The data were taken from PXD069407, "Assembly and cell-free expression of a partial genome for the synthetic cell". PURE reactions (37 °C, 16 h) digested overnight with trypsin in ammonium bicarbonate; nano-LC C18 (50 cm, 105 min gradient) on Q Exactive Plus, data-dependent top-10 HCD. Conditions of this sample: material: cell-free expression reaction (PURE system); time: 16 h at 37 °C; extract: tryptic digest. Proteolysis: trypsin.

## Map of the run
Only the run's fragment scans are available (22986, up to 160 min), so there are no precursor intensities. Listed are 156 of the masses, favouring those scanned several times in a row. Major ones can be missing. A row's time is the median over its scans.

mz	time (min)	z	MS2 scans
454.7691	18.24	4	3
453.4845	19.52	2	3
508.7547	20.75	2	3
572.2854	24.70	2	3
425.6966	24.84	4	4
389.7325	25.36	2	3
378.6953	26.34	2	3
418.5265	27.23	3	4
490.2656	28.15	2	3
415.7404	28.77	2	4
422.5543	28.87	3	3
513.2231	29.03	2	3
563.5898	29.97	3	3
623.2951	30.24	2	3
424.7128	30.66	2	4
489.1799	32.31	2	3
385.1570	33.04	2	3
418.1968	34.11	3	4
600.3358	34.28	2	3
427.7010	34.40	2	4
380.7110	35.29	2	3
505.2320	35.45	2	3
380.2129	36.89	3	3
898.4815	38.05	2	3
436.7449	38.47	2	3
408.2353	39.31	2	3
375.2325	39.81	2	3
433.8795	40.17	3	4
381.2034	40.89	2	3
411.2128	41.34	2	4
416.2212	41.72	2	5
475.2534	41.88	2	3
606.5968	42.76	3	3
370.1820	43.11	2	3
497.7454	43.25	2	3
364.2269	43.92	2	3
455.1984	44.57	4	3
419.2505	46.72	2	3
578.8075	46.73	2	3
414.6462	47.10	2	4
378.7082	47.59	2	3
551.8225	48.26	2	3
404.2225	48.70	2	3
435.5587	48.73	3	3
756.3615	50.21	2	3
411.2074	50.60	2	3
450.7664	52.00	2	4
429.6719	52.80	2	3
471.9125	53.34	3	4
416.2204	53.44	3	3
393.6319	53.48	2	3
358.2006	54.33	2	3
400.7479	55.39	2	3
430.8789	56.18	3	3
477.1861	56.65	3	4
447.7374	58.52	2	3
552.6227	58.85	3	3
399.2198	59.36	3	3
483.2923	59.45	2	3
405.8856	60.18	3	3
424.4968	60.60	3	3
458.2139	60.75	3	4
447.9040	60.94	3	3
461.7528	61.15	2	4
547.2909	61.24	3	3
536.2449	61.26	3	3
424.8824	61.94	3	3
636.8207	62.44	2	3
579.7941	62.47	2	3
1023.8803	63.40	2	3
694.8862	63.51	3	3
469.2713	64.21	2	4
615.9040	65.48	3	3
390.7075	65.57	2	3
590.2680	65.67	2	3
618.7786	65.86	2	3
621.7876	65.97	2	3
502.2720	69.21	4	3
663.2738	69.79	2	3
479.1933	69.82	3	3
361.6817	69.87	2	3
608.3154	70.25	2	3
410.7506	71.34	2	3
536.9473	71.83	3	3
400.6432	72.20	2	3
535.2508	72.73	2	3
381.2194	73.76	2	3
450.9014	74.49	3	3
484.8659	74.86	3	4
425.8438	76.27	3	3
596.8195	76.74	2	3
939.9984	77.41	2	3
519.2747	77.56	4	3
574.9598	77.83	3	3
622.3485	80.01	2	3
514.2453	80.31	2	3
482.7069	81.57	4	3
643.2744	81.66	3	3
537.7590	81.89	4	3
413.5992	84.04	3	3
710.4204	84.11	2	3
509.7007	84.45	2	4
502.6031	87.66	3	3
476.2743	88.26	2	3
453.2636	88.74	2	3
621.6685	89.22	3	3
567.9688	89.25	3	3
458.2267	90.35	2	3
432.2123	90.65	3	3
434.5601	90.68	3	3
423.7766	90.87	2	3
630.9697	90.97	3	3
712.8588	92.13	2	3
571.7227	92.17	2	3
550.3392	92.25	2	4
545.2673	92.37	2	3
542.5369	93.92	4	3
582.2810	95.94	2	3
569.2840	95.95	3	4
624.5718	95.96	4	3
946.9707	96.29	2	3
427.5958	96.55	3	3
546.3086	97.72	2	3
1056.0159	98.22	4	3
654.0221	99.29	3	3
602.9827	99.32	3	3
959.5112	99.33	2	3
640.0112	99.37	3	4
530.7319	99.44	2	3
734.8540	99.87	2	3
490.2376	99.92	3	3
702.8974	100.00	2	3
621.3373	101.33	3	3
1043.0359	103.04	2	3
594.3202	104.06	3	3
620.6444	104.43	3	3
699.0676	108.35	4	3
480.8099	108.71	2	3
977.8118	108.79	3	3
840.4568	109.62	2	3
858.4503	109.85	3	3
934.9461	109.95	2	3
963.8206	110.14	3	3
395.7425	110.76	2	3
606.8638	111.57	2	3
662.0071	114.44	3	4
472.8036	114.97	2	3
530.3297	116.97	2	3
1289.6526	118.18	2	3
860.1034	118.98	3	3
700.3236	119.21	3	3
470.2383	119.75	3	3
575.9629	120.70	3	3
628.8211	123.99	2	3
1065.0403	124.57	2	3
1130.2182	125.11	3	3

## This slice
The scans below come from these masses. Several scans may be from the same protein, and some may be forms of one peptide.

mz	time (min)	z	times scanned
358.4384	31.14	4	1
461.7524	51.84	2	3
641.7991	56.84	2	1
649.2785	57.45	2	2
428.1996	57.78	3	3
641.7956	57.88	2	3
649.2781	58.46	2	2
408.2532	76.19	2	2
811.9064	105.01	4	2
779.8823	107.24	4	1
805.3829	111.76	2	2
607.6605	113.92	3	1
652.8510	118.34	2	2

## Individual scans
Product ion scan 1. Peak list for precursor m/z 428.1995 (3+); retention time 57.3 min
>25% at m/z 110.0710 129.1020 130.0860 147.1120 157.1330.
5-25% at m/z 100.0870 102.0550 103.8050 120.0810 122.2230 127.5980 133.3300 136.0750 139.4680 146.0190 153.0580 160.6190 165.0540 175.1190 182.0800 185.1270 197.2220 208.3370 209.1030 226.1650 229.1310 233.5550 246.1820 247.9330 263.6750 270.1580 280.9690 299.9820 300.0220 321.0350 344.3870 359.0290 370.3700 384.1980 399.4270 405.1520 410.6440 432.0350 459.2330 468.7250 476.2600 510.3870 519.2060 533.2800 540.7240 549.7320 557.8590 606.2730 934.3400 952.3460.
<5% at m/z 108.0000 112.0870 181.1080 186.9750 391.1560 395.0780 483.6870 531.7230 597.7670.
Interpreted peaks:
147.1120: y1 +K
246.1820: y2 +V
549.7320: y10(2+)
606.2730: y11(2+) +L
185.1270: b2 +AL
129.1020: y1-H2O
130.0860: y1-NH3
540.7240: y10-H2O(2+)
157.1330: a2
102.0550: immonium E
Best match: ALEEAGAEVEVK, carrying a calcium ion in place of two protons (+37.947 Da) at an undetermined site 40%; or anything else 60%
Protein: Large ribosomal subunit protein bL12 (rplL, P0A7K4, Escherichia coli), if the peptide is right

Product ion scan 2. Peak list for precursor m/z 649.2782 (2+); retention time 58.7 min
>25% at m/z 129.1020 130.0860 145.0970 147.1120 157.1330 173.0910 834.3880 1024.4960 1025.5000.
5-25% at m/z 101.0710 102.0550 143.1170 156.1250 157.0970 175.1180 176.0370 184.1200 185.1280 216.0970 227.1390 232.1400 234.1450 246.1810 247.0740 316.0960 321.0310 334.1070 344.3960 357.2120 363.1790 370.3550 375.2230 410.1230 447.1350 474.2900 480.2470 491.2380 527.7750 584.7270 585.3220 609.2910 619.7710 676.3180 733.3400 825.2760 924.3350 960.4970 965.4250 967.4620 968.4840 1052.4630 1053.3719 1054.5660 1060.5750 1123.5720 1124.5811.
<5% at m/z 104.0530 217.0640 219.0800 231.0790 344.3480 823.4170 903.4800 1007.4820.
Interpreted peaks:
147.1120: y1 +K
246.1810: y2 +V
375.2230: y3 +E
474.2900: y4 +V
185.1280: b2 +AL
129.1020: y1-H2O
130.0860: y1-NH3
357.2120: y3-H2O
585.3220: y5-H2O
157.1330: a2
102.0550: immonium E
Best match: ALEEAGAEVEVK with an iron(III) ion in place of three protons (+52.911 Da); the site is not settled 40%; or anything else 60%
Protein: Large ribosomal subunit protein bL12 (rplL, P0A7K4, Escherichia coli), if the peptide is right

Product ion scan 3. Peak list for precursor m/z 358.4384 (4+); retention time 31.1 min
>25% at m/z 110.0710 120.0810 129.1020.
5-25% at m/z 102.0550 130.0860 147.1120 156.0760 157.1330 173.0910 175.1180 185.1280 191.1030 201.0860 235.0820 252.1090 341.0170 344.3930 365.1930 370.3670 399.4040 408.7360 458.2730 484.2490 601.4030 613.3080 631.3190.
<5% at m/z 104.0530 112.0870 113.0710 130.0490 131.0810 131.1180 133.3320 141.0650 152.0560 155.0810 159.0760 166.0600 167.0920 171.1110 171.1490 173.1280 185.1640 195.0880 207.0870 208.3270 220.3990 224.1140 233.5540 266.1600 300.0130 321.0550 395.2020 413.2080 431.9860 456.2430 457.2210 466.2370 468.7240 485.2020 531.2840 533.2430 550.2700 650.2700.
Interpreted peaks:
147.1120: y1 +K
413.2080: y3 +EH
484.2490: y4 +A
631.3190: y5 +F
365.1930: b3 +INH
129.1020: y1-H2O
130.0860: y1-NH3
266.1600: y2-H2O
395.2020: y3-H2O
466.2370: y4-H2O
613.3080: y5-H2O
468.7240: y8-NH3(2+)
167.0920: int. GH-CO
173.0910: int. AE-CO
195.0880: int. GH
201.0860: int. AE
224.1140: int. NH-CO
252.1090: int. NH
102.0550: immonium E
110.0710: immonium H
120.0810: immonium F
Best match: INHLQGHFAEHK 85%; or anything else 15%
Protein: Small ribosomal subunit protein uS15 (rpsO, P0ADZ4, Escherichia coli)

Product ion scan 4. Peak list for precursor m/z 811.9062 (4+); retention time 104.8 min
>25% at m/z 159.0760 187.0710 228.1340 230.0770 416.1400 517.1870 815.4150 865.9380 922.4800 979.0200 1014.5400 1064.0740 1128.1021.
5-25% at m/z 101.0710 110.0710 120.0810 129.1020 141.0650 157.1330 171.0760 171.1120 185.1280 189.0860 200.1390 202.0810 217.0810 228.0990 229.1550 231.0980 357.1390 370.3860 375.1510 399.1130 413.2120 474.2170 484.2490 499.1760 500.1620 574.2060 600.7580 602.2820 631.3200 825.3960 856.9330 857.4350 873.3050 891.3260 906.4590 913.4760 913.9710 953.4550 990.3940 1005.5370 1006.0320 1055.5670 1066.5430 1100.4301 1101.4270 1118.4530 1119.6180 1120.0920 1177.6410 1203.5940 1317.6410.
Against scan 3, the neutral mass is about 1813.87 Da heavier. The peaks in common include scan 3's y3, y4 and y5.
Interpreted peaks:
413.2120: y3 +EHK
484.2490: y4 +A
631.3200: y5 +F
825.3960: y7 +GH
953.4550: y8 +Q
1066.5430: y9 +L
1203.5940: y10 +H
1317.6410: y11 +N
815.4150: y14(2+) +AQI
865.9380: y15(2+) +T
922.4800: y16(2+) +L
979.0200: y17(2+) +L
1014.5400: y18(2+) +A
1064.0740: y19(2+) +V
1128.1021: y20(2+) +Q
1177.6410: y21(2+) +V
187.0710: b2 +DA
416.1400: b4 +ND
517.1870: b5 +T
574.2060: b6 +G
891.3260: b9 +STE
990.3940: b10 +V
1118.4530: b11 +Q
129.1020: y1-H2O
856.9330: y15-H2O(2+)
913.4760: y16-H2O(2+)
913.9710: y16-NH3(2+)
1005.5370: y18-H2O(2+)
1006.0320: y18-NH3(2+)
1055.5670: y19-NH3(2+)
399.1130: b4-NH3
499.1760: b5-H2O
500.1620: b5-NH3
1101.4270: b11-NH3
159.0760: a2
157.1330: int. AL-CO
171.0760: int. ST-H2O
171.1120: int. VA
185.1280: int. AL
189.0860: int. ST
200.1390: int. VQ-CO
202.0810: int. ND-CO
217.0810: int. DT
228.1340: int. VQ
230.0770: int. ND
231.0980: int. TE
375.1510: int. GSTE
101.0710: immonium Q
110.0710: immonium H
120.0810: immonium F
857.4350: y15-H2O(2+) isotope
Best match: DANDTGSTEVQVALLTAQINHLQGHFAEHK 99%
Protein: Small ribosomal subunit protein uS15 (rpsO, P0ADZ4, Escherichia coli)

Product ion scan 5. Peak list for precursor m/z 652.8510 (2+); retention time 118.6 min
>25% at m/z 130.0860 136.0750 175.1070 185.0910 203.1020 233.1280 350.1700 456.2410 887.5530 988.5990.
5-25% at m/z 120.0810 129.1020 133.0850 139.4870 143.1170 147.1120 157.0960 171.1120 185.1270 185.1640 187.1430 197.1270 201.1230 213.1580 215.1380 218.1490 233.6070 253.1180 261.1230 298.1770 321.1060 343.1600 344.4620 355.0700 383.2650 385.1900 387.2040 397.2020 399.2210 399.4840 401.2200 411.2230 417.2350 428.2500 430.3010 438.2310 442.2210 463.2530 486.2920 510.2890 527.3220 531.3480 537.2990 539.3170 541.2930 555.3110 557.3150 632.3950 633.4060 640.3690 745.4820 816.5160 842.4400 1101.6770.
Interpreted peaks:
253.1180: y2 +YA
350.1700: y3 +P
463.2530: y4 +L
343.1600: b4
456.2410: b5 +L
555.3110: b6 +V
842.4400: b9 +IAC
438.2310: b5-H2O
537.2990: b6-H2O
428.2500: a5
383.2650: int. LGLV
385.1900: int. ACLP
387.2040: int. VIAC
399.2210: int. DLGL
401.2200: int. IACL
136.0750: immonium Y
Best match: GDLGLVIACLPYA 99%
Protein: Large ribosomal subunit protein bL35 (rpmI, P0A7Q2, Escherichia coli)
Probable second peptide in the scan: TTLTAAITTVLAK, charge 2, m/z 652.40; its peaks: y1 147.1120, b2 203.1020, y2 218.1490, b4 417.2350, y4 430.3010, y5 531.3480, y6 632.3950, y7 745.4820, y8 816.5160, y9 887.5530, y10 988.5990, y11 1101.6770

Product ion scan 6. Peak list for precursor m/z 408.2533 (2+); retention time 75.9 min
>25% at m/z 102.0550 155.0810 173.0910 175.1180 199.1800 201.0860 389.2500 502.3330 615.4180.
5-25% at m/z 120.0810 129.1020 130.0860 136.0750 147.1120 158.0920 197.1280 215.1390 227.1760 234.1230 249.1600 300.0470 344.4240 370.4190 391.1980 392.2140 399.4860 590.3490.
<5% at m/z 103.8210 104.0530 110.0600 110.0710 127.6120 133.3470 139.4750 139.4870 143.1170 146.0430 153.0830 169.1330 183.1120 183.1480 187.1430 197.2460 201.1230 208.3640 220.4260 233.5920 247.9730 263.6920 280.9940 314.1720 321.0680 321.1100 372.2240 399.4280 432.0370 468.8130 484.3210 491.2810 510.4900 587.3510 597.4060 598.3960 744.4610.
Interpreted peaks:
147.1120: y1 +K
389.2500: y3 +NK
502.3330: y4 +L
615.4180: y5 +L
201.0860: b2 +EA
314.1720: b3 +L
129.1020: y1-H2O
130.0860: y1-NH3
372.2240: y3-NH3
484.3210: y4-H2O
598.3960: y5-NH3
102.0550: a1
173.0910: a2
199.1800: int. LL-CO
227.1760: int. LL
Best match: EALLNKK 85%; or anything else 15%
Protein: Nodulation protein E (ECs_1289, Q8XAM5, Escherichia coli)

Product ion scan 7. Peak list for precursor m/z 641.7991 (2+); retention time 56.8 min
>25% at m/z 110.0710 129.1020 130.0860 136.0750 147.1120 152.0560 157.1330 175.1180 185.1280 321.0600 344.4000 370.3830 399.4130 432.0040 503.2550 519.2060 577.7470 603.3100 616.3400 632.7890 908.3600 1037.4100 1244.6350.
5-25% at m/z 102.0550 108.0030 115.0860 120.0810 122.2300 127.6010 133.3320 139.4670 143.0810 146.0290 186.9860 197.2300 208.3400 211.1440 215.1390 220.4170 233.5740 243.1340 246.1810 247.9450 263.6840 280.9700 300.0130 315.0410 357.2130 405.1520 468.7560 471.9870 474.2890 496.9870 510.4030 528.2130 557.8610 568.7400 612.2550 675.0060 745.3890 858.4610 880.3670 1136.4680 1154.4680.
Interpreted peaks:
147.1120: y1 +K
246.1810: y2 +V
474.2890: y4 +VE
185.1280: b2 +AL
908.3600: b9
1037.4100: b10 +E
1136.4680: b11 +V
129.1020: y1-H2O
130.0860: y1-NH3
357.2130: y3-H2O
157.1330: a2
632.7890: precursor-H2O(2+)
102.0550: immonium E
Best match: ALEEAGAEVEVK plus a potassium ion in place of a proton (+37.956 Da), site not determined 40%; or anything else 60%
Protein: Large ribosomal subunit protein bL12 (rplL, P0A7K4, Escherichia coli), if the peptide is right

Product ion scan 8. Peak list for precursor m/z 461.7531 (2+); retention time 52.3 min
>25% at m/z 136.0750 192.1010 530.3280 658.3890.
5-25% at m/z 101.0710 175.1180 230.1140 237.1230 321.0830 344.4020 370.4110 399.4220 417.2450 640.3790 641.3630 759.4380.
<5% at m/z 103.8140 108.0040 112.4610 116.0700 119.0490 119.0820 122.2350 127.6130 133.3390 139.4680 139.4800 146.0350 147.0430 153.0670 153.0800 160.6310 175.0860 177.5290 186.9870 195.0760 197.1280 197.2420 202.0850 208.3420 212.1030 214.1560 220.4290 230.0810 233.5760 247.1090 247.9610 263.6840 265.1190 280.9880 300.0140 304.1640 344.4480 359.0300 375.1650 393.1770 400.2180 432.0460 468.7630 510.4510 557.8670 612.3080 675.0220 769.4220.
Interpreted peaks:
175.1180: y1 +R
304.1640: y2 +E
417.2450: y3 +I
530.3280: y4 +L
658.3890: y5 +Q
759.4380: y6 +T
265.1190: b2 +YT
393.1770: b3 +Q
400.2180: y3-NH3
640.3790: y5-H2O
641.3630: y5-NH3
247.1090: b2-H2O
375.1650: b3-H2O
237.1230: a2
212.1030: int. TQ-H2O
230.1140: int. TQ
101.0710: immonium Q
136.0750: immonium Y
Best match: YTQLIER 99%
Protein: Small ribosomal subunit protein uS15 (rpsO, P0ADZ4, Escherichia coli)

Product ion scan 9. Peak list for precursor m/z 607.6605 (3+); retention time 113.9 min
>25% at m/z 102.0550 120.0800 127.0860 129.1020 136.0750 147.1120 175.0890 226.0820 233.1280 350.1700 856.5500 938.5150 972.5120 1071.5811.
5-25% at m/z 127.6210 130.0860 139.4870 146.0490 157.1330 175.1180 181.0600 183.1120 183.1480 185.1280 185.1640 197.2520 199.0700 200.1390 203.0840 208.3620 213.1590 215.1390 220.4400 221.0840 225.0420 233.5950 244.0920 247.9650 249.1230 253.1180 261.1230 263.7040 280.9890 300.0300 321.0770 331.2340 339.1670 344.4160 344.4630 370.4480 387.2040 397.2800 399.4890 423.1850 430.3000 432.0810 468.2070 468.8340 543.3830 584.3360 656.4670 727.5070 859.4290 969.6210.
Compared with scan 5, the neutral mass is about 516.27 Da heavier. The peaks in common include that scan's y2 and y3. Shifted by that mass: that scan's b4 to 859.4290 (b9 here), b5 to 972.5120 (b10 here), b6 to 1071.5811 (b11 here).
Interpreted peaks:
253.1180: y2 +YA
350.1700: y3 +P
203.0840: b2 +AM
859.4290: b9
972.5120: b10 +L
1071.5811: b11 +V
175.0890: a2
387.2040: int. VIAC
397.2800: int. LVIA
136.0750: immonium Y
Best match: AMVSKGDLGLVIACLPYA 90%
Protein: Large ribosomal subunit protein bL35 (rpmI, P0A7Q2, Escherichia coli)
Probable second peptide in the scan: ENLEALLVALK, charge 2, m/z 606.86; its peaks: y1 147.1120, b2 244.0920, y3 331.2340, y4 430.3000, y5 543.3830, y6 656.4670, y7 727.5070, y8 856.5500

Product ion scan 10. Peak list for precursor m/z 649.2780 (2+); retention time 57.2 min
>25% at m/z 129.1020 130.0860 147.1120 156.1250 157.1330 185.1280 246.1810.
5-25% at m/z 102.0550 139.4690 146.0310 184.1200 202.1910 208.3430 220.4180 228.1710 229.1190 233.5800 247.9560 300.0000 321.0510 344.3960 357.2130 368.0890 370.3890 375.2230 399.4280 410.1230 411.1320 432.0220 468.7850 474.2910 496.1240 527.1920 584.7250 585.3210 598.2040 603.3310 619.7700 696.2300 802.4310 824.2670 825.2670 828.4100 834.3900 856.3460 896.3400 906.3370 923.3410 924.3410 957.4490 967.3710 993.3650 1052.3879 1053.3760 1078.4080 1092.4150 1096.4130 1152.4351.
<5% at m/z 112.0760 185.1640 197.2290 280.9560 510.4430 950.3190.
Interpreted peaks:
147.1120: y1 +K
246.1810: y2 +V
375.2230: y3 +E
474.2910: y4 +V
603.3310: y5 +E
802.4310: y8 +AGA
185.1280: b2 +AL
496.1240: b4 +EE[Cation:Fe]
824.2670: b8
923.3410: b9 +V
1052.3879: b10 +E
129.1020: y1-H2O
130.0860: y1-NH3
228.1710: y2-H2O
357.2130: y3-H2O
585.3210: y5-H2O
967.3710: y9-NH3
1096.4130: y10-NH3
157.1330: a2
229.1190: int. EV
102.0550: immonium E
Best match: ALEEAGAEVEVK, carrying an iron(III) ion in place of three protons (+52.911 Da) at an undetermined site 90%
Protein: Large ribosomal subunit protein bL12 (rplL, P0A7K4, Escherichia coli)

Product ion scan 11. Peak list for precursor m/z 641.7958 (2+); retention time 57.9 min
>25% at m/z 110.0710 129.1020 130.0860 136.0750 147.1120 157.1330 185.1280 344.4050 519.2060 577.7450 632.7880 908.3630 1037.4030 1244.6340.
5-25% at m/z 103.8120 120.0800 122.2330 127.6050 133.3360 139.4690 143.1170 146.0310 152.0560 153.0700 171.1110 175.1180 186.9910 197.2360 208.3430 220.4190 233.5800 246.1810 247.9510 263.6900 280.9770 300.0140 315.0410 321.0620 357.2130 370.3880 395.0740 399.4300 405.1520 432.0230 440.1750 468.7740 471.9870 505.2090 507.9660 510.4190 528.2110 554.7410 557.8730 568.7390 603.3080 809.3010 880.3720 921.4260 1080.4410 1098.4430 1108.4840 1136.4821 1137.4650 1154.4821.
Interpreted peaks:
147.1120: y1 +K
246.1810: y2 +V
1098.4430: y10
185.1280: b2 +AL
809.3010: b8
908.3630: b9 +V
1037.4030: b10 +E
1136.4821: b11 +V
129.1020: y1-H2O
130.0860: y1-NH3
357.2130: y3-H2O
1080.4410: y10-H2O
157.1330: a2
880.3720: a9
1108.4840: a11
632.7880: precursor-H2O(2+)
Best match: ALEEAGAEVEVK with a calcium ion in place of two protons (+37.947 Da); the site is not settled 40%; or anything else 60%
Protein: Large ribosomal subunit protein bL12 (rplL, P0A7K4, Escherichia coli), if the peptide is right

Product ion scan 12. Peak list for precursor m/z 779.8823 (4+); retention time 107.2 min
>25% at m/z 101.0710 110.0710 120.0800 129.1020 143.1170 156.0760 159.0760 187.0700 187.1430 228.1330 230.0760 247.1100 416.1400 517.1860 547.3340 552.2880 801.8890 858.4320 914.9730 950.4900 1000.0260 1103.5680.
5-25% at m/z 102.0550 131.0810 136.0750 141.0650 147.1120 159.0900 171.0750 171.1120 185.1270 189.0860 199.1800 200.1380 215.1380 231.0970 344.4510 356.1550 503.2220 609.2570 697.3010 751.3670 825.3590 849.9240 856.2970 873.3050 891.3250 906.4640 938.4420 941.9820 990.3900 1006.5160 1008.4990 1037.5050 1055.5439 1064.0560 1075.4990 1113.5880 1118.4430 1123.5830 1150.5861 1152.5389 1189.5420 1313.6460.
Against scan 4, this peptide measures about 128.10 Da lighter. Recurring here: scan 4's b2, b4, b5, b9, b10 and b11. Moved by the same mass: scan 4's y4 to 356.1550 (y3 here), y5 to 503.2220 (y4 here), y7 to 697.3010 (y6 here), y8 to 825.3590 (y7 here), y9 to 938.4420 (y8 here).
Interpreted peaks:
156.0760: y1 +H
356.1550: y3 +AE
503.2220: y4 +F
697.3010: y6 +GH
825.3590: y7 +Q
938.4420: y8 +L
1075.4990: y9 +H
1189.5420: y10 +N
751.3670: y13(2+) +AQI
801.8890: y14(2+) +T
858.4320: y15(2+) +L
914.9730: y16(2+) +L
950.4900: y17(2+) +A
1000.0260: y18(2+) +V
1064.0560: y19(2+) +Q
1113.5880: y20(2+) +V
187.0700: b2 +DA
416.1400: b4 +ND
517.1860: b5 +T
891.3250: b9
990.3900: b10 +V
1118.4430: b11 +Q
849.9240: y15-NH3(2+)
906.4640: y16-NH3(2+)
941.9820: y17-NH3(2+)
1055.5439: y19-NH3(2+)
159.0760: a2
143.1170: int. VA-CO
171.0750: int. ST-H2O
171.1120: int. VA
185.1270: int. AL
187.1430: int. LT-CO
189.0860: int. ST
200.1380: int. VQ-CO
215.1380: int. LT
228.1330: int. VQ
230.0760: int. ND
231.0970: int. TE
101.0710: immonium Q
102.0550: immonium E
110.0710: immonium H
120.0800: immonium F
Best match: DANDTGSTEVQVALLTAQINHLQGHFAEH 99%
Protein: Small ribosomal subunit protein uS15 (rpsO, P0ADZ4, Escherichia coli)

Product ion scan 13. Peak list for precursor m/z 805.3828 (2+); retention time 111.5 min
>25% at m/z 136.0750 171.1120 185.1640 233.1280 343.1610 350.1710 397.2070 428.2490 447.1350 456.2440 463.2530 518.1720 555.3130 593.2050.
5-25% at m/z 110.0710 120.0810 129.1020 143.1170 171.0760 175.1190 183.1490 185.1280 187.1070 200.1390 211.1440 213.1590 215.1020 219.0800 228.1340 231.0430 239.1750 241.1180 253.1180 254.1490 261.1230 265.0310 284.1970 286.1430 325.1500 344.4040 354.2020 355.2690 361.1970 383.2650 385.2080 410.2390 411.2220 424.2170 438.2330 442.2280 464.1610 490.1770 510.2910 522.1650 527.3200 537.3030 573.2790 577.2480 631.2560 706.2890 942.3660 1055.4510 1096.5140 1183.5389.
Compared with scan 5, this peptide measures about 305.06 Da heavier. Recurring here: that scan's b4, b5, b6, y2, y3 and y4.
Interpreted peaks:
253.1180: y2 +YA
350.1710: y3 +P
463.2530: y4 +L
942.3660: y6 +AC[Glutathione]
1055.4510: y7 +I
286.1430: b3 +GDL
343.1610: b4 +G
456.2440: b5 +L
555.3130: b6 +V
325.1500: b4-H2O
438.2330: b5-H2O
537.3030: b6-H2O
428.2490: a5
527.3200: a6
284.1970: int. LGL
383.2650: int. LGLV
593.2050: int. IAC[Glutathione]
706.2890: int. IAC[Glutathione]L
136.0750: immonium Y
Best match: GDLGLVIAC[Glutathione]LPYA 90%
Protein: Large ribosomal subunit protein bL35 (rpmI, P0A7Q2, Escherichia coli)

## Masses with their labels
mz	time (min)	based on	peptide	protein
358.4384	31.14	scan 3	INHLQGHFAEHK	rpsO
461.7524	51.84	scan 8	YTQLIER	rpsO
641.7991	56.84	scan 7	ALEEAGAEVEVK and a potassium ion in place of a proton (+37.956 Da), position not fixed by the fragments (only a guess)	rplL, if the peptide is right
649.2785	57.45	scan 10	ALEEAGAEVEVK + an iron(III) ion in place of three protons (+52.911 Da) (site open)	rplL
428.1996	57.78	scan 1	ALEEAGAEVEVK and a calcium ion in place of two protons (+37.947 Da), position not fixed by the fragments (only a guess)	rplL, if the peptide is right
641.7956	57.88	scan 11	ALEEAGAEVEVK + a calcium ion in place of two protons (+37.947 Da) (site open) (only a guess)	rplL, if the peptide is right
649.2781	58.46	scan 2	ALEEAGAEVEVK with an iron(III) ion in place of three protons (+52.911 Da) (unlocalised) (only a guess)	rplL, if the peptide is right
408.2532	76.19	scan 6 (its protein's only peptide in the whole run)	EALLNKK	Nodulation protein E (Q8XAM5) (rests on one peptide)
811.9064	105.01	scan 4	DANDTGSTEVQVALLTAQINHLQGHFAEHK	rpsO
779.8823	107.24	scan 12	DANDTGSTEVQVALLTAQINHLQGHFAEH	rpsO
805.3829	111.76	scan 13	GDLGLVIAC[Glutathione]LPYA	rpmI
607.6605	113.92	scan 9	AMVSKGDLGLVIACLPYA	rpmI
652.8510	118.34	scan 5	GDLGLVIACLPYA	rpmI

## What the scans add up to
- Scans 3, 4, 8 and 12: 4 peptides of Small ribosomal subunit protein uS15 (rpsO, P0ADZ4, Escherichia coli). These scans cover residues 18-47 and 78-84 of its 89 residues.
- Scans 5, 9 and 13: 2 peptides of Large ribosomal subunit protein bL35 (rpmI, P0A7Q2, Escherichia coli). These scans cover residues 48-65 of its 65 residues.